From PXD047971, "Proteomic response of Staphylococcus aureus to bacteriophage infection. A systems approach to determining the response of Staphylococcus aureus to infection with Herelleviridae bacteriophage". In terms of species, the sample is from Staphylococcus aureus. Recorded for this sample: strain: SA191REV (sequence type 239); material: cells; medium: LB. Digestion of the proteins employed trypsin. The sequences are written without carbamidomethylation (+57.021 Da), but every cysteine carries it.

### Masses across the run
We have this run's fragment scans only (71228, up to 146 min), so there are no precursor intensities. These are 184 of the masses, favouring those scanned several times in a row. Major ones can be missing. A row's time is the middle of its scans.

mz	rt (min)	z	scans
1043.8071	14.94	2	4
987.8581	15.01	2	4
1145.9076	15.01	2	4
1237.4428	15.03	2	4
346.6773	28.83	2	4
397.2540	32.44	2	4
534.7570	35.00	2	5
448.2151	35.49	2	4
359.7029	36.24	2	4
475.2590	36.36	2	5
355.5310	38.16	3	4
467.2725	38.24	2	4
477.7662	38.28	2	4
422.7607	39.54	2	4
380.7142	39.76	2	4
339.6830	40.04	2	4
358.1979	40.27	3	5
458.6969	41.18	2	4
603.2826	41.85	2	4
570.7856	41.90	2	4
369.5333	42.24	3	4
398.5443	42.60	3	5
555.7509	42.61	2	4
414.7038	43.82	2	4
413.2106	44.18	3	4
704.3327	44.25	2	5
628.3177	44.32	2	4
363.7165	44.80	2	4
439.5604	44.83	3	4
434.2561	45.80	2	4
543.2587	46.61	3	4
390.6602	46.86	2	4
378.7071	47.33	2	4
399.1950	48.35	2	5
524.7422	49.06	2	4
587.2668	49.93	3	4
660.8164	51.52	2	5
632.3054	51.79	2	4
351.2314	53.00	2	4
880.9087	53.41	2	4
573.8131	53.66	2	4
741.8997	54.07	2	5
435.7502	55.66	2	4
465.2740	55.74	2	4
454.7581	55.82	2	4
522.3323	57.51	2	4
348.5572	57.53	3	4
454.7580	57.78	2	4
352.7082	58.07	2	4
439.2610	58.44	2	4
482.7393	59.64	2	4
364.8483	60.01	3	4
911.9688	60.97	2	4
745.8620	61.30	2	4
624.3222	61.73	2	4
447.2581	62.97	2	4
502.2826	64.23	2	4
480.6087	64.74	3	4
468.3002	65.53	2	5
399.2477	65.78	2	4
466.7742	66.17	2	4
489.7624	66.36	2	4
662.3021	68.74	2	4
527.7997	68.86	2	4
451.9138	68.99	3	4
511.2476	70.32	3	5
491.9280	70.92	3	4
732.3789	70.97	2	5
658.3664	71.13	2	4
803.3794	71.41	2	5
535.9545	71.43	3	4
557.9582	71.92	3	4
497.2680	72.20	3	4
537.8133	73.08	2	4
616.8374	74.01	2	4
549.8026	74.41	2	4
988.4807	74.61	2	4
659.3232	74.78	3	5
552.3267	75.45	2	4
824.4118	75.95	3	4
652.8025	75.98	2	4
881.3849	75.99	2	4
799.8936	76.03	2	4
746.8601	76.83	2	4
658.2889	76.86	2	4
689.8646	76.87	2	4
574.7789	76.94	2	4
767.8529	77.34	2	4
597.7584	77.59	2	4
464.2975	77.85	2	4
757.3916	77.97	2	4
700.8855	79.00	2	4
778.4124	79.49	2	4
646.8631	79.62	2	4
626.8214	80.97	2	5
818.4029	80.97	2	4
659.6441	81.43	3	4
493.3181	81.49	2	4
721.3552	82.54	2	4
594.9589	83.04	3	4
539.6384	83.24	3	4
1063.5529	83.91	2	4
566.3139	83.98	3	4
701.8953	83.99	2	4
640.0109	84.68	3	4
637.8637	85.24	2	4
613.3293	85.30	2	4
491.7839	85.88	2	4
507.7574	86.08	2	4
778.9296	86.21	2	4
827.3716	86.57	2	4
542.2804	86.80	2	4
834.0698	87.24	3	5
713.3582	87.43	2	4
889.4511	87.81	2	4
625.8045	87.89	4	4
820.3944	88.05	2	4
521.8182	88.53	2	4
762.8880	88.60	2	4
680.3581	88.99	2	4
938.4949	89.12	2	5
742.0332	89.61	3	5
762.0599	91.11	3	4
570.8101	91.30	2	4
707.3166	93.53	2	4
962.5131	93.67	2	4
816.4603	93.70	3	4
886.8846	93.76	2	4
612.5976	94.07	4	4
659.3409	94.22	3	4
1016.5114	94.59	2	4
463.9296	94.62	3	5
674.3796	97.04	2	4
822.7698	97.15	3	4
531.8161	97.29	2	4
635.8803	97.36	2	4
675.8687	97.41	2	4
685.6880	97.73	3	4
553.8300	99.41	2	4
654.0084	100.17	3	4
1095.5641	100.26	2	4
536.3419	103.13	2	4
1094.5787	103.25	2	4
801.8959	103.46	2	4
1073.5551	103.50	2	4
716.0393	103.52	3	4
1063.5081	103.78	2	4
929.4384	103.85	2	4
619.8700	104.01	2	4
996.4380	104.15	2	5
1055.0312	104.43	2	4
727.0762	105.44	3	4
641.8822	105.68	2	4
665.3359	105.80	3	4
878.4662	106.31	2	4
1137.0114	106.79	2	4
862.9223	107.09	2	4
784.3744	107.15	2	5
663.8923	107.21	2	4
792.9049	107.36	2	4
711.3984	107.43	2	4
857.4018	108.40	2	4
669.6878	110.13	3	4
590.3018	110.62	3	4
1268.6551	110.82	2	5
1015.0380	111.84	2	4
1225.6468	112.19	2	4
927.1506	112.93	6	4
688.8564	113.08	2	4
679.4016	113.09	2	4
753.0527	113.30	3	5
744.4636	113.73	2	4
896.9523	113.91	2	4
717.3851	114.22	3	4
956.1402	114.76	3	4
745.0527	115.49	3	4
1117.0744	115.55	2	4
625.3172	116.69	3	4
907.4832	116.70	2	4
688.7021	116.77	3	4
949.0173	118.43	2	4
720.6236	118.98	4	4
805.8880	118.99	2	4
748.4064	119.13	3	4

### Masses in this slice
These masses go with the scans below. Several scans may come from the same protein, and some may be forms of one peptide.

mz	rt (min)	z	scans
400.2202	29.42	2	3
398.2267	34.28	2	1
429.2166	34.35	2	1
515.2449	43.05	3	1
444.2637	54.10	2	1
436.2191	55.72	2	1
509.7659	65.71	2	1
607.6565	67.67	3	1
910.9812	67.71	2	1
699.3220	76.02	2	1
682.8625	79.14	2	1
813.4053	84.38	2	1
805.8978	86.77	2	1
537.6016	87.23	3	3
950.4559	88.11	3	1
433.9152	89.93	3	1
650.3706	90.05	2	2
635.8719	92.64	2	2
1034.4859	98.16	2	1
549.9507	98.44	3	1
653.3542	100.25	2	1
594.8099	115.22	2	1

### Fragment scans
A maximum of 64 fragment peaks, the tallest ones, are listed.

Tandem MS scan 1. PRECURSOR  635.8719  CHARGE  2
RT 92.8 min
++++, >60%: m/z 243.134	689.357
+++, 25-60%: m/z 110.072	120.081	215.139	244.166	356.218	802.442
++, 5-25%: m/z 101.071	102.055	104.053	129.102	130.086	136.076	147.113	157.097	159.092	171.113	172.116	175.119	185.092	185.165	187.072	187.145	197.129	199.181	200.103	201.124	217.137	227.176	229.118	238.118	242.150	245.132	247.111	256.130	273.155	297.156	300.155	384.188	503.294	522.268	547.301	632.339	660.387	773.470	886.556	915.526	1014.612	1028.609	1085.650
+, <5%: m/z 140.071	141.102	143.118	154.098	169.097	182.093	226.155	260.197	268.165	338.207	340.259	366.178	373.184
Shortlist:
#1 SPAQIILMIQR with an M+1 precursor, 0.99
Protein: Putative membrane protein (BN1321_150055, A0A0U1MF40)
Peak identities:
175.119 y1+
547.301 y4+
660.387 y5+
773.470 y6+
886.556 y7+
1014.612 y8+
1085.650 y9+
185.092 b2+
256.130 b3+
384.188 b4+
238.118 b3-H2O+
366.178 b4-H2O+
157.097 a2+
101.071 imm(Q)
104.053 imm(M)

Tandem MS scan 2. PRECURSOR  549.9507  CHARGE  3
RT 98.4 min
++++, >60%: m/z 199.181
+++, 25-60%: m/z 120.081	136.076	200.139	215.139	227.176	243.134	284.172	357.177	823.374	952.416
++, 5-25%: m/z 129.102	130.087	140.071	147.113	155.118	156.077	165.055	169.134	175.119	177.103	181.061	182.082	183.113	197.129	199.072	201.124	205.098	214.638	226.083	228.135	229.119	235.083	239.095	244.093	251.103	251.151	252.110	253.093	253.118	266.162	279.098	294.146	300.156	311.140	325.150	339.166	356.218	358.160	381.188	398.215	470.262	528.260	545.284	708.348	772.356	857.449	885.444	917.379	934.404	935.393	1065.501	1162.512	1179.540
Shortlist:
#1 ILLENIEDYFNHK, 0.99
Protein: Putative membrane protein (BN1321_150055, A0A0U1MF40)
Peak identities:
147.113 y1+
284.172 y2+
398.215 y3+
545.284 y4+
708.348 y5+
823.374 y6+
952.416 y7+
1065.501 y8+
1179.540 y9+
227.176 b2+
129.102 y1-H2O+
130.087 y1-NH3+
266.162 y2-H2O+
381.188 y3-NH3+
528.260 y4-NH3+
934.404 y7-H2O+
935.393 y7-NH3+
1162.512 y9-NH3+
199.181 a2+
200.139 internal NI-CO
215.139 internal LE-CO
226.083 internal EN-H2O
228.135 internal NI
243.134 internal LE
244.093 internal EN
251.103 internal DY-CO
252.110 internal NH
279.098 internal DY
311.140 internal YF
339.166 internal LEN-H2O
356.218 internal LLE
357.177 internal LEN
358.160 internal IED
470.262 internal LLEN
120.081 imm(F)
136.076 imm(Y)

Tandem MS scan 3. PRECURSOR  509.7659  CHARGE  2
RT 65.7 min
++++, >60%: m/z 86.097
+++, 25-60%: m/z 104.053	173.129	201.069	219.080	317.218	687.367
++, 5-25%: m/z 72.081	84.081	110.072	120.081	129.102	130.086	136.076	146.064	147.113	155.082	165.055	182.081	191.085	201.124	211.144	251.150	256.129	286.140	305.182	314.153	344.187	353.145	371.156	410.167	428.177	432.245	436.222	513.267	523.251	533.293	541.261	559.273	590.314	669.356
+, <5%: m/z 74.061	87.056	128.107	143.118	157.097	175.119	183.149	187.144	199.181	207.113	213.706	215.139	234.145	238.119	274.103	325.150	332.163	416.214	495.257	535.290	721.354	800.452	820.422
Shortlist:
#1 MSLPGTDGLK, 0.99
Protein: Pencillin binding protein 4 (pbpD, Q53613)
Peak identities:
147.113 y1+
317.218 y3+
432.245 y4+
533.293 y5+
590.314 y6+
687.367 y7+
344.187 y7++
800.452 y8+
219.080 b2+
332.163 b3+
129.102 y1-H2O+
130.086 y1-NH3+
669.356 y7-H2O+
201.069 b2-H2O+
314.153 b3-H2O+
191.085 a2+
155.082 internal PG
173.129 internal SL-CO
183.149 internal LP-CO
201.124 internal SL
211.144 internal LP
238.119 internal PGT-H2O
256.129 internal PGT
274.103 internal GTD
286.140 internal DGL
371.156 internal PGTD
428.177 internal PGTDG
541.261 internal PGTDGL
74.061 imm(T)
84.081 imm(K-NH3)
86.097 imm(L/I)
104.053 imm(M)

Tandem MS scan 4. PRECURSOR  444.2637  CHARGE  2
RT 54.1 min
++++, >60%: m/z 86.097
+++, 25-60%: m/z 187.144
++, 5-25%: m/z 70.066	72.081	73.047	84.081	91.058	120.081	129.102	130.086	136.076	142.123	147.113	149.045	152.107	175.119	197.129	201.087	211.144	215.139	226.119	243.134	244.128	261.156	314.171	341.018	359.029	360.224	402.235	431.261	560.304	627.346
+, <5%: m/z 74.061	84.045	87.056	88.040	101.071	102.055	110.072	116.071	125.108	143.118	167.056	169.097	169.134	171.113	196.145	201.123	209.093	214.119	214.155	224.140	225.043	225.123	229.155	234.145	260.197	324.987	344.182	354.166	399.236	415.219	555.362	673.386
Shortlist:
#1 LTLEAVNK, 0.98
Protein: Pencillin binding protein 4 (pbpD, Q53613)
Peak identities:
147.113 y1+
261.156 y2+
360.224 y3+
431.261 y4+
560.304 y5+
673.386 y6+
215.139 b2+
129.102 y1-H2O+
130.086 y1-NH3+
244.128 y2-NH3+
197.129 b2-H2O+
187.144 a2+
143.118 internal AV-CO
171.113 internal AV
201.087 internal EA
214.119 internal VN
225.123 internal LE-H2O
243.134 internal LE
314.171 internal LEA
344.182 internal TLE
415.219 internal TLEA
72.081 imm(V)
74.061 imm(T)
84.045 imm(E-H2O)
84.081 imm(K-NH3)
86.097 imm(L/I)
87.056 imm(N)
102.055 imm(E)

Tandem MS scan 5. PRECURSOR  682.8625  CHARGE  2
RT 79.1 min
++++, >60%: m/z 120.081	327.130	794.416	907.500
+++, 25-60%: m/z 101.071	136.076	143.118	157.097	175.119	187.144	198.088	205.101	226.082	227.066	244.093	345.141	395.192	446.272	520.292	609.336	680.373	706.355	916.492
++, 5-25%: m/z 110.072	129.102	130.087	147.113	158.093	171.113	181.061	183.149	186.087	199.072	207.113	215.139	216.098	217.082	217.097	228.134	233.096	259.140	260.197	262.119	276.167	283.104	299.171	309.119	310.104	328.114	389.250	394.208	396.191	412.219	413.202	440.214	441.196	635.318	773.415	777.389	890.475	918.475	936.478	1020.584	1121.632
Shortlist:
#1 QDTILNAYGLTR, 0.99
Protein: Endoribonuclease YbeY (ybeY, P67136)
Peak identities:
175.119 y1+
276.167 y2+
389.250 y3+
446.272 y4+
609.336 y5+
680.373 y6+
794.416 y7+
907.500 y8+
1020.584 y9+
1121.632 y10+
244.093 b2+
345.141 b3+
158.093 y1-NH3+
259.140 y2-NH3+
777.389 y7-NH3+
890.475 y8-NH3+
226.082 b2-H2O+
227.066 b2-NH3+
327.130 b3-H2O+
328.114 b3-NH3+
440.214 b4-H2O+
441.196 b4-NH3+
101.071 a1+
216.098 a2+
143.118 internal GL-CO
171.113 internal GL
186.087 internal NA
187.144 internal TI-CO
199.072 internal DT-H2O
215.139 internal TI
217.082 internal DT
228.134 internal LN
299.171 internal LNA
136.076 imm(Y)

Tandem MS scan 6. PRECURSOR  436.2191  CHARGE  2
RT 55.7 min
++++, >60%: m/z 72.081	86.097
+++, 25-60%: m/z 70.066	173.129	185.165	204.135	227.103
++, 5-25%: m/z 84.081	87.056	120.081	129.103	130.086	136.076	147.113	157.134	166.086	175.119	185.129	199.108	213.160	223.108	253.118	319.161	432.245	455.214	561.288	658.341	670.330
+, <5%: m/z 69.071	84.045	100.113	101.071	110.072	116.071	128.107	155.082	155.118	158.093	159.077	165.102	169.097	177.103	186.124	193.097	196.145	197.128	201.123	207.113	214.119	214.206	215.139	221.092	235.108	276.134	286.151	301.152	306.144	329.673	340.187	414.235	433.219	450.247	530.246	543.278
Shortlist: no confident match

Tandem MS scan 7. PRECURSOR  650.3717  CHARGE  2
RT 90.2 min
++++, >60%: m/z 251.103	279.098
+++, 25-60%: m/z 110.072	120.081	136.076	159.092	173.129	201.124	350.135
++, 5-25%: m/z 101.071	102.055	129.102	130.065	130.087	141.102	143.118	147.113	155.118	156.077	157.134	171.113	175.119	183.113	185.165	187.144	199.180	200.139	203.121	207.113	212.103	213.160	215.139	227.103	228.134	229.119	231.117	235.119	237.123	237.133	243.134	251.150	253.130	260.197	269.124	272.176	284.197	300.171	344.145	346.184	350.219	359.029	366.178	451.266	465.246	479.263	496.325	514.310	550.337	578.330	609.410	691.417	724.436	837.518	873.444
Shortlist:
#1 DYAILDLHVIK, 0.99
Protein: Pencillin binding protein 4 (pbpD, Q53613)
Peak identities:
147.113 y1+
260.197 y2+
496.325 y4+
609.410 y5+
724.436 y6+
837.518 y7+
279.098 b2+
350.135 b3+
129.102 y1-H2O+
130.087 y1-NH3+
251.103 a2+
350.219 internal LHV
366.178 internal DLH
465.246 internal DLHV
479.263 internal LDLH
110.072 imm(H)
136.076 imm(Y)

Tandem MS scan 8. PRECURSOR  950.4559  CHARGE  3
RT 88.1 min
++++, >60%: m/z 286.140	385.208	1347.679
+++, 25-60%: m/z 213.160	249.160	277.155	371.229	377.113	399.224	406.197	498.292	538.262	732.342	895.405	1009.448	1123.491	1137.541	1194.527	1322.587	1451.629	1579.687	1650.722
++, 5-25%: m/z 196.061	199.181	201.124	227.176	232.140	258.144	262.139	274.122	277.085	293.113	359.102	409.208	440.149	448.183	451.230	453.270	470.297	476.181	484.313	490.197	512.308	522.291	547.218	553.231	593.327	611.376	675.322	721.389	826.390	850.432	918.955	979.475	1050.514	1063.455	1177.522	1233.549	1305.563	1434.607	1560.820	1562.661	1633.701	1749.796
Shortlist:
#1 VLGDIIICTDVAQEQANNYGHSFER, 0.99
Protein: Endoribonuclease YbeY (ybeY, P67136)
Peak identities:
451.230 y3+
538.262 y4+
675.322 y5+
732.342 y6+
895.405 y7+
1009.448 y8+
1123.491 y9+
1194.527 y10+
1322.587 y11+
1451.629 y12+
1579.687 y13+
1650.722 y14+
1749.796 y15+
1063.455 y18++
213.160 b2+
385.208 b4+
498.292 b5+
611.376 b6+
1305.563 y11-NH3+
1434.607 y12-NH3+
1562.661 y13-NH3+
1633.701 y14-NH3+
470.297 a5+
199.181 internal II-CO
227.176 internal II
274.122 internal IC
286.140 internal LGD
359.102 internal CTD-H2O
377.113 internal CTD
399.224 internal LGDI
476.181 internal CTDV
490.197 internal ICTD

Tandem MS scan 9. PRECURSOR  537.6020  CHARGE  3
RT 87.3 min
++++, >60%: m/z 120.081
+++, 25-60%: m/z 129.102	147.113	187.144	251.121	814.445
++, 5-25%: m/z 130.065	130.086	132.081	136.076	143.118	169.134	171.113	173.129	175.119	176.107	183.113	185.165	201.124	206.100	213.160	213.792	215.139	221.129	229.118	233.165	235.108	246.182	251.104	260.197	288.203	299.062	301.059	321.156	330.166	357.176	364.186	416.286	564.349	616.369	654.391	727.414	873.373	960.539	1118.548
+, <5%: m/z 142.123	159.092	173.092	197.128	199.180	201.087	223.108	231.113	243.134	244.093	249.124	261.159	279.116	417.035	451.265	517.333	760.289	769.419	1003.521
Shortlist:
#1 MFTIDFSDHTGLVK, 0.99
Protein: Endoribonuclease YbeY (ybeY, P67136)
Peak identities:
147.113 y1+
246.182 y2+
416.286 y4+
517.333 y5+
654.391 y6+
769.419 y7+
1003.521 y9+
1118.548 y10+
279.116 b2+
129.102 y1-H2O+
130.086 y1-NH3+
251.121 a2+
330.166 internal TID
120.081 imm(F)

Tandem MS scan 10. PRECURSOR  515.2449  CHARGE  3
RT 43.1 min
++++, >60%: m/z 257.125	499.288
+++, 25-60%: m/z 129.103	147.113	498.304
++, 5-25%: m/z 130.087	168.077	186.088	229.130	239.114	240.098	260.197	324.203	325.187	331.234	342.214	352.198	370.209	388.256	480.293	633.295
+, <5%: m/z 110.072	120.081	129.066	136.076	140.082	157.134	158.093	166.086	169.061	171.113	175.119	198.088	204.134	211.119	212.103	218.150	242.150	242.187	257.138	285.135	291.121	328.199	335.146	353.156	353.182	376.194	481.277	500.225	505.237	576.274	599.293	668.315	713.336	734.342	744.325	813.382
Shortlist:
#1 NTHFVNPTGAENSR, 0.90
Protein: Pencillin binding protein 4 (pbpD, Q53613)
Peak identities:
175.119 y1+
376.194 y3+
505.237 y4+
576.274 y5+
633.295 y6+
734.342 y7+
353.156 b3+
500.225 b4+
599.293 b5+
713.336 b6+
158.093 y1-NH3+
813.382 y8-H2O+
198.088 b2-H2O+
335.146 b3-H2O+
168.077 b3-H2O++
110.072 imm(H)
120.081 imm(F)

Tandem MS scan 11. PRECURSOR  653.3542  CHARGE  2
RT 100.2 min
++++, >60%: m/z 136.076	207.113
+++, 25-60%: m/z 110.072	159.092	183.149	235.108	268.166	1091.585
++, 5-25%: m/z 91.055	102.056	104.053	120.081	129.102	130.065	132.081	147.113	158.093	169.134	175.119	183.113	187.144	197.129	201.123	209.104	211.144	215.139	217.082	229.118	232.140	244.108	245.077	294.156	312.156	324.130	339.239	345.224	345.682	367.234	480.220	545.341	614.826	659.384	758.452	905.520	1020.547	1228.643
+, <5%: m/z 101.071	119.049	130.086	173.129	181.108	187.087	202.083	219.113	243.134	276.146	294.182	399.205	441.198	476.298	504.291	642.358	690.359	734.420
Shortlist:
#1 DELTILQQAFK, 0.80
Protein: MarR family transcriptional regulator (GAY51_13920, A0A6B1RV17), if the peptide is right
Peak identities:
147.113 y1+
294.182 y2+
734.420 y6+
245.077 b2+
129.102 y1-H2O+
130.086 y1-NH3+
441.198 b4-H2O+
217.082 a2+
101.071 imm(Q)
102.056 imm(E)
120.081 imm(F)

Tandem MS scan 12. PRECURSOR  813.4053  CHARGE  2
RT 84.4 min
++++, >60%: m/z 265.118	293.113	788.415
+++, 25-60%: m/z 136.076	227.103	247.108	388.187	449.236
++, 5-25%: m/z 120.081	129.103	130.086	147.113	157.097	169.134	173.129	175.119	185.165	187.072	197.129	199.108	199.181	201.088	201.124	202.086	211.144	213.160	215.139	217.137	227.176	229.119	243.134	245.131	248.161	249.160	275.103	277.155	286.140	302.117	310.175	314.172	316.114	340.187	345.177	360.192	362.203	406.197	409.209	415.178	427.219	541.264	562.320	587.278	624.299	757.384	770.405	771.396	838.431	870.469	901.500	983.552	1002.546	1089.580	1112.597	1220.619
Shortlist:
#1 EYIMSTLPELSNTK, 0.99
Protein: Pencillin binding protein 4 (pbpD, Q53613)
Peak identities:
147.113 y1+
248.161 y2+
362.203 y3+
449.236 y4+
562.320 y5+
788.415 y7+
901.500 y8+
1002.546 y9+
1089.580 y10+
1220.619 y11+
293.113 b2+
406.197 b3+
129.103 y1-H2O+
130.086 y1-NH3+
345.177 y3-NH3+
770.405 y7-H2O+
771.396 y7-NH3+
275.103 b2-H2O+
388.187 b3-H2O+
265.118 a2+
173.129 internal LS-CO
197.129 internal TL-H2O
199.108 internal PE-CO
201.124 internal LS
211.144 internal LP
215.139 internal TL
217.137 internal IM-CO
227.103 internal PE
243.134 internal EL
245.131 internal IM
249.160 internal YI-CO
277.155 internal YI
340.187 internal LPE
427.219 internal PELS
541.264 internal PELSN
136.076 imm(Y)

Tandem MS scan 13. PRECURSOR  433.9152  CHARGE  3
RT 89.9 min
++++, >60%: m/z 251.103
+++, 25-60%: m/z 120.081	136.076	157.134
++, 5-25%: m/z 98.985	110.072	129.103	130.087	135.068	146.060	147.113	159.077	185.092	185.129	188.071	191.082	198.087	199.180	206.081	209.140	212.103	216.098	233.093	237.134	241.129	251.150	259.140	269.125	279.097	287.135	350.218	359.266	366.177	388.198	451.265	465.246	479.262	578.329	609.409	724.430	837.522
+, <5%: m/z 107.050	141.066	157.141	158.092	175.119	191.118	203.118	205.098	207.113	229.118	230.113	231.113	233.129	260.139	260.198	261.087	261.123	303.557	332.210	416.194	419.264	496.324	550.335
The same neutral mass as scan 7, in a different charge state and at about the same time. The peaks in common include scan 7's b2+, y1+, y2+, y4+, y5+, y6+ and y7+.
Shortlist:
#1 DYAILDLHVIK, 0.99
Protein: Pencillin binding protein 4 (pbpD, Q53613)
Peak identities:
147.113 y1+
260.198 y2+
359.266 y3+
496.324 y4+
609.409 y5+
724.430 y6+
837.522 y7+
419.264 y7++
279.097 b2+
129.103 y1-H2O+
130.087 y1-NH3+
261.087 b2-H2O+
251.103 a2+
350.218 internal LHV
366.177 internal DLH
465.246 internal DLHV
479.262 internal LDLH
110.072 imm(H)
136.076 imm(Y)

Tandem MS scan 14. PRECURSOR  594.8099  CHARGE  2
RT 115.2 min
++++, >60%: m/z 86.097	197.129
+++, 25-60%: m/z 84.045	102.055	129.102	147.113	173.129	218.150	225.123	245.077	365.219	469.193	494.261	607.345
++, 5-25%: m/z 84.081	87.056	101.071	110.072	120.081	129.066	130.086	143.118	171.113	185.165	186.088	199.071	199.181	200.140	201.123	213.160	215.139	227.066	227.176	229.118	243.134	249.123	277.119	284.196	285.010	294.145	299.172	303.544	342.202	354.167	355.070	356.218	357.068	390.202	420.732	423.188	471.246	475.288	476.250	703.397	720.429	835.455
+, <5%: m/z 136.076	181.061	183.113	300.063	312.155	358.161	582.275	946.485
Shortlist:
#1 [-17.0265]-QIEDLLEFAK, 0.99
Protein: Endoribonuclease YbeY (ybeY, P67136)
Peak identities:
147.113 y1+
218.150 y2+
365.219 y3+
494.261 y4+
607.345 y5+
720.429 y6+
835.455 y7+
225.123 b2+
354.167 b3+
469.193 b4+
582.275 b5+
129.102 y1-H2O+
130.086 y1-NH3+
200.140 y2-H2O+
201.123 y2-NH3+
476.250 y4-H2O+
703.397 y6-NH3+
946.485 y8-H2O+
84.045 a1+
197.129 a2+
199.181 internal LL-CO
215.139 internal IE-CO
227.066 internal ED-H2O
227.176 internal LL
229.118 internal DL
243.134 internal IE
245.077 internal ED
249.123 internal EF-CO
277.119 internal EF
342.202 internal DLL
356.218 internal LLE
358.161 internal IED
390.202 internal LEF
471.246 internal IEDL
84.081 imm(K-NH3)
86.097 imm(L/I)
101.071 imm(Q)
102.055 imm(E)
120.081 imm(F)

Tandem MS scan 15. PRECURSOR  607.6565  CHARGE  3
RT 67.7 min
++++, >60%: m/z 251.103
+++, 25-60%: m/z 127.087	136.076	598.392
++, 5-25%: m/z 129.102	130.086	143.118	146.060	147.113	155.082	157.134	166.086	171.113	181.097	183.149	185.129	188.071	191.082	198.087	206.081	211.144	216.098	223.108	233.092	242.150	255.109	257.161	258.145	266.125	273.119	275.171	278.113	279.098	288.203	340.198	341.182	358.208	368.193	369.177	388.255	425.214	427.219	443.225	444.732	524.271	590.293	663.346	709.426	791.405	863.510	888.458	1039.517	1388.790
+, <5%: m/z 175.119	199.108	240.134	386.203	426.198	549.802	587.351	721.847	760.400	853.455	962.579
Shortlist:
#1 DYGPPTVEVHQPIIQK, 0.99
Protein: Pencillin binding protein 4 (pbpD, Q53613)
Peak identities:
147.113 y1+
275.171 y2+
388.255 y3+
598.392 y5+
863.510 y7+
962.579 y8+
1388.790 y12+
279.098 b2+
129.102 y1-H2O+
130.086 y1-NH3+
257.161 y2-H2O+
258.145 y2-NH3+
709.426 y6-NH3+
251.103 a2+
427.219 internal PTVE
524.271 internal PPTVE
663.346 internal PTVEVH
136.076 imm(Y)

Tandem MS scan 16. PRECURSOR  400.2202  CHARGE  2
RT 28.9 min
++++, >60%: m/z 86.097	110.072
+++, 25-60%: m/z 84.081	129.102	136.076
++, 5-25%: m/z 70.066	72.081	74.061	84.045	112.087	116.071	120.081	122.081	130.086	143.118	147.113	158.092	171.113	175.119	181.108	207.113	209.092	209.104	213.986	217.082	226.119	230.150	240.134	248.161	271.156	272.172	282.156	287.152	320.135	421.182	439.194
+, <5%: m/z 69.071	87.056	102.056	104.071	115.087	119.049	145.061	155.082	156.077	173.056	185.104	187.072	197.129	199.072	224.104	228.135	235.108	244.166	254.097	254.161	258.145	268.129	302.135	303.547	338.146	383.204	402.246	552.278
Shortlist:
#1 HAETLTK, 0.99
Protein: MarR family transcriptional regulator (GAY51_13920, A0A6B1RV17)
Peak identities:
147.113 y1+
248.161 y2+
209.104 b2+
338.146 b3+
439.194 b4+
552.278 b5+
129.102 y1-H2O+
130.086 y1-NH3+
230.150 y2-H2O+
320.135 b3-H2O+
421.182 b4-H2O+
181.108 a2+
302.135 internal AET
74.061 imm(T)
84.045 imm(E-H2O)
84.081 imm(K-NH3)
86.097 imm(L/I)
102.056 imm(E)
110.072 imm(H)

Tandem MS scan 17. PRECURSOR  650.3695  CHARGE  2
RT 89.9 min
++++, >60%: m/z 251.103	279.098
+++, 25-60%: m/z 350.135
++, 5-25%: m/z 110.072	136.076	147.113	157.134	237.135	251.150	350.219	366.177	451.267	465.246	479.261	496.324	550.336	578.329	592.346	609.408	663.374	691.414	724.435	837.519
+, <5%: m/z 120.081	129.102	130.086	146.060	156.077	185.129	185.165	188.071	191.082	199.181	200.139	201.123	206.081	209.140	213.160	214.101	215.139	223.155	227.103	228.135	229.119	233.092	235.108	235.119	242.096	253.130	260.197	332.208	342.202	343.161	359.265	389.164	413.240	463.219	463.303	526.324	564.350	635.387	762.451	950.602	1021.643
The same neutral mass as scan 13, in a different charge state and at about the same time. The peaks in common include that scan's b2+, y1+, y2+, y3+, y4+, y5+, y6+ and y7+.
Shortlist:
#1 DYAILDLHVIK, 0.99
Protein: Pencillin binding protein 4 (pbpD, Q53613)
Peak identities:
147.113 y1+
260.197 y2+
359.265 y3+
496.324 y4+
609.408 y5+
724.435 y6+
837.519 y7+
950.602 y8+
1021.643 y9+
279.098 b2+
350.135 b3+
463.219 b4+
129.102 y1-H2O+
130.086 y1-NH3+
251.103 a2+
157.134 internal AI-CO
185.129 internal AI
185.165 internal VI-CO
201.123 internal LD-CO
209.140 internal HV-CO
213.160 internal VI
223.155 internal LH-CO
229.119 internal LD
235.108 internal YA
237.135 internal HV
251.150 internal LH
342.202 internal ILD
350.219 internal LHV
366.177 internal DLH
413.240 internal AILD
463.303 internal LHVI
465.246 internal DLHV
479.261 internal LDLH
110.072 imm(H)
136.076 imm(Y)

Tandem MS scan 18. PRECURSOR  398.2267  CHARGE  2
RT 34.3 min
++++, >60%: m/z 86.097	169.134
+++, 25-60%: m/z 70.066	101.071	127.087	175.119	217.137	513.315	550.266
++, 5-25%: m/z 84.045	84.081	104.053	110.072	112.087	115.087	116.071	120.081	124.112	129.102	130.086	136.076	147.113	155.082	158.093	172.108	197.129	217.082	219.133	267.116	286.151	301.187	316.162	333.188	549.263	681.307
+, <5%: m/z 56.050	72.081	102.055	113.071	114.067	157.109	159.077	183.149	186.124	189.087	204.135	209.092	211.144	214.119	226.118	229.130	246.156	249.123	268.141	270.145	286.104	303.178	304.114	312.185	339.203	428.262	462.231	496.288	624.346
Shortlist:
#1 GPQPIQR, 0.95
Protein: MarR family transcriptional regulator (GAY51_13920, A0A6B1RV17)
Peak identities:
175.119 y1+
303.178 y2+
513.315 y4+
155.082 b2+
157.109 y1-H2O+
158.093 y1-NH3+
286.151 y2-NH3+
496.288 y4-NH3+
624.346 y5-NH3+
127.087 a2+
339.203 internal QPI
70.066 imm(P)
84.045 imm(Q-NH3)
86.097 imm(L/I)
101.071 imm(Q)
112.087 imm(R-NH3)

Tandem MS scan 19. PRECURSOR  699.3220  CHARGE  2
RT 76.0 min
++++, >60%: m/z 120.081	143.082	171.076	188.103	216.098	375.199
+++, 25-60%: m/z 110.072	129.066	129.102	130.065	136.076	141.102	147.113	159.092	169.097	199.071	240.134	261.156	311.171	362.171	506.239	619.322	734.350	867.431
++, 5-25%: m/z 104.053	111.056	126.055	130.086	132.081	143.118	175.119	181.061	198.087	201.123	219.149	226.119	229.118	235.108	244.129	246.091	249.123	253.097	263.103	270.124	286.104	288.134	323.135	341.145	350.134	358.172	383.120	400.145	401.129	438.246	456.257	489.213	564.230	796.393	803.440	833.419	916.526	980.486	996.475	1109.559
Shortlist:
#1 NTSDFVDLMNNK, 0.99
Protein: Pencillin binding protein 4 (pbpD, Q53613)
Peak identities:
147.113 y1+
261.156 y2+
375.199 y3+
506.239 y4+
619.322 y5+
734.350 y6+
833.419 y7+
980.486 y8+
216.098 b2+
129.102 y1-H2O+
130.086 y1-NH3+
244.129 y2-NH3+
358.172 y3-NH3+
489.213 y4-NH3+
198.087 b2-H2O+
199.071 b2-NH3+
286.104 b3-NH3+
400.145 b4-H2O+
401.129 b4-NH3+
188.103 a2+
201.123 internal DL-CO
229.118 internal DL
235.108 internal DF-CO
246.091 internal MN
263.103 internal DF
350.134 internal SDF
362.171 internal DFV
104.053 imm(M)
120.081 imm(F)

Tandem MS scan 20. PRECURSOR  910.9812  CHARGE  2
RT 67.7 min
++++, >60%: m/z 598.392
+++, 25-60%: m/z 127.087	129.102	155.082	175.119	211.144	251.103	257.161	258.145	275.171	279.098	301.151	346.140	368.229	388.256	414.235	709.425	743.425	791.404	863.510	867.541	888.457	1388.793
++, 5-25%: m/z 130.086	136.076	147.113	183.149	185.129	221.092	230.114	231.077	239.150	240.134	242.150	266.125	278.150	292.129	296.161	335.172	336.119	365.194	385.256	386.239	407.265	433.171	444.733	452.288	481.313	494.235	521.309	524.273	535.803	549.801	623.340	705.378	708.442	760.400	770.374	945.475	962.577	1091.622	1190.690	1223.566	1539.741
The same neutral mass as scan 15, in a different charge state and at about the same time. The peaks in common include scan 15's b2+, y1+, y2+, y3+, y5+, y7+, y8+ and y12+.
Shortlist:
#1 DYGPPTVEVHQPIIQK, 0.99
Protein: Pencillin binding protein 4 (pbpD, Q53613)
Peak identities:
147.113 y1+
275.171 y2+
388.256 y3+
598.392 y5+
863.510 y7+
962.577 y8+
1091.622 y9+
1190.690 y10+
1388.793 y12+
743.425 y13++
279.098 b2+
336.119 b3+
433.171 b4+
1223.566 b11+
129.102 y1-H2O+
130.086 y1-NH3+
257.161 y2-H2O+
258.145 y2-NH3+
709.425 y6-NH3+
251.103 a2+
278.150 internal PPT-H2O
296.161 internal PPT
365.194 internal VHQ
452.288 internal QPII
494.235 internal EVHQ
524.273 internal PPTVE
623.340 internal PPTVEV
136.076 imm(Y)

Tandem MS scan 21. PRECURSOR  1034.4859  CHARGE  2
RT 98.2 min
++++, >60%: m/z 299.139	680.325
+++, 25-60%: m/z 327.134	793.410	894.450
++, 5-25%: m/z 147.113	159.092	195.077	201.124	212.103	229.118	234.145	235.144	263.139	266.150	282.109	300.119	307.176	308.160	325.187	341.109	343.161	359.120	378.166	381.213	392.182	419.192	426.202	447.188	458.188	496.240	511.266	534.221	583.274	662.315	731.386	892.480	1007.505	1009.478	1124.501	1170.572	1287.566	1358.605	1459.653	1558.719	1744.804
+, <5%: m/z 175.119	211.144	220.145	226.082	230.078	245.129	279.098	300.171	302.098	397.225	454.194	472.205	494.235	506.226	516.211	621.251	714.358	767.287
Shortlist:
#1 YYVENDLYDVLPSDFSK with an M+1 precursor, 0.99
Protein: Pencillin binding protein 4 (pbpD, Q53613)
Peak identities:
147.113 y1+
234.145 y2+
381.213 y3+
496.240 y4+
583.274 y5+
680.325 y6+
793.410 y7+
892.480 y8+
1007.505 y9+
1170.572 y10+
327.134 b2+
426.202 b3+
662.315 y6-H2O+
767.287 b6-NH3+
299.139 a2+
201.124 internal VE-CO
211.144 internal LP
229.118 internal VE
230.078 internal ND
235.144 internal YV-CO
263.139 internal YV
279.098 internal YD
282.109 internal PSD-H2O
300.119 internal PSD
341.109 internal END-H2O
343.161 internal VEN
359.120 internal END
378.166 internal YDV
392.182 internal YVE
447.188 internal PSDF
458.188 internal VEND
472.205 internal ENDL
506.226 internal YVEN
534.221 internal PSDFS

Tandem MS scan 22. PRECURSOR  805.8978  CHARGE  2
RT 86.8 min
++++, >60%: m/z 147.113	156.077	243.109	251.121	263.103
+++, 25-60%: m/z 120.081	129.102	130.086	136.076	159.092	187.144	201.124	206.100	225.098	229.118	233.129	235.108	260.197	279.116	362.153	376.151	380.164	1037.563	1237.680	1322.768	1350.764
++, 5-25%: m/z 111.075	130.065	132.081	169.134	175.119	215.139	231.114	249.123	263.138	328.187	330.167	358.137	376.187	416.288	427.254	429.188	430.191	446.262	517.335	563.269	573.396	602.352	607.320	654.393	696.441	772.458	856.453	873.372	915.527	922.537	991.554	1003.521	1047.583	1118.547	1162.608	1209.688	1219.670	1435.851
The same neutral mass as scan 9, in a different charge state and at about the same time. Recurring here: that scan's b2+, y1+, y4+, y5+, y6+, y9+ and y10+.
Shortlist:
#1 MFTIDFSDHTGLVK, 0.99
Protein: Endoribonuclease YbeY (ybeY, P67136)
Peak identities:
147.113 y1+
416.288 y4+
517.335 y5+
654.393 y6+
856.453 y8+
1003.521 y9+
1118.547 y10+
279.116 b2+
380.164 b3+
129.102 y1-H2O+
130.086 y1-NH3+
607.320 y11-H2O++
362.153 b3-H2O+
251.121 a2+
330.167 internal TID
376.187 internal IDF
120.081 imm(F)

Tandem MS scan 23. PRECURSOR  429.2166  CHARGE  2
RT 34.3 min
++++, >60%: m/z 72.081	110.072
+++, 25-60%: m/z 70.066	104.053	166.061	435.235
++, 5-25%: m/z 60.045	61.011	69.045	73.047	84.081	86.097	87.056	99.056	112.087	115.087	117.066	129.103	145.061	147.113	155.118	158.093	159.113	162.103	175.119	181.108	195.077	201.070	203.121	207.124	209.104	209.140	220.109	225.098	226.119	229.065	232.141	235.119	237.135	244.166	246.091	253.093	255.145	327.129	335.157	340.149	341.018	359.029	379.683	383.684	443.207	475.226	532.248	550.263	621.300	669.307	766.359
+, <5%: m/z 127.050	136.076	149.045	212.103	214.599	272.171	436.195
Shortlist:
#1 VHADYPR, 0.99
Protein: Pencillin binding protein 4 (pbpD, Q53613)
Peak identities:
175.119 y1+
272.171 y2+
435.235 y3+
550.263 y4+
621.300 y5+
379.683 y6++
237.135 b2+
212.103 b4++
158.093 y1-NH3+
255.145 y2-NH3+
532.248 y4-H2O+
209.140 a2+
181.108 internal HA-CO
209.104 internal HA
70.066 imm(P)
72.081 imm(V)
110.072 imm(H)
112.087 imm(R-NH3)
136.076 imm(Y)

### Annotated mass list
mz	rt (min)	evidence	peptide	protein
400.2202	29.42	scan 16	HAETLTK	MarR family transcriptional regulator (A0A6B1RV17)
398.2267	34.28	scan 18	GPQPIQR	MarR family transcriptional regulator (A0A6B1RV17)
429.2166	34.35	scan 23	VHADYPR	pbpD
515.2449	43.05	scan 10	NTHFVNPTGAENSR	pbpD
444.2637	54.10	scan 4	LTLEAVNK	pbpD
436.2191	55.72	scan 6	not assigned	-
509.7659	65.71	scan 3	MSLPGTDGLK	pbpD
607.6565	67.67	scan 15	DYGPPTVEVHQPIIQK	pbpD
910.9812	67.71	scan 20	DYGPPTVEVHQPIIQK	pbpD
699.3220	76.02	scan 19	NTSDFVDLMNNK	pbpD
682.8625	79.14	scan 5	QDTILNAYGLTR	ybeY
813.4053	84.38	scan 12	EYIMSTLPELSNTK	pbpD
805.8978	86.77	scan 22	MFTIDFSDHTGLVK	ybeY
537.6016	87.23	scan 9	MFTIDFSDHTGLVK	ybeY
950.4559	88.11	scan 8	VLGDIIICTDVAQEQANNYGHSFER	ybeY
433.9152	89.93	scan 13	DYAILDLHVIK	pbpD
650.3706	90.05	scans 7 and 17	DYAILDLHVIK	pbpD
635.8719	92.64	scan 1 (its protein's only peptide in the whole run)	SPAQIILMIQR with an M+1 precursor	Putative membrane protein (A0A0U1MF40) (rests on one peptide)
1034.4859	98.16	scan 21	YYVENDLYDVLPSDFSK with an M+1 precursor	pbpD
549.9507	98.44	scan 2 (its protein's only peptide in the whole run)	ILLENIEDYFNHK	Putative membrane protein (A0A0U1MF40) (rests on one peptide)
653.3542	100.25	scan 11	DELTILQQAFK (uncertain)	MarR family transcriptional regulator (A0A6B1RV17), if the peptide is right
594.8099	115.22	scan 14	[-17.0265]-QIEDLLEFAK	ybeY

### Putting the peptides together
- Scans 1 and 2: 2 peptides of Putative membrane protein (BN1321_150055, A0A0U1MF40). These scans cover residues 7-19 and 54-64 of its 238 residues.
- Scans 3, 4, 7, 10, 12, 13, 15, 17, 19, 20, 21 and 23: 9 peptides of Pencillin binding protein 4 (pbpD, Q53613). These scans cover residues 84-91, 106-119, 154-165, 173-186, 207-217, 250-259, 333-349, 361-367 and 373-388 of its 431 residues.
- Scans 5, 8, 9, 14 and 22: 4 peptides of Endoribonuclease YbeY (ybeY, P67136). These scans cover residues 1-14, 20-29, 88-112 and 143-154 of its 155 residues.
- Scans 16 and 18: 2 peptides of MarR family transcriptional regulator (GAY51_13920, A0A6B1RV17). These scans cover residues 49-55 and 111-117 of its 144 residues. Scan 11 may belong here too.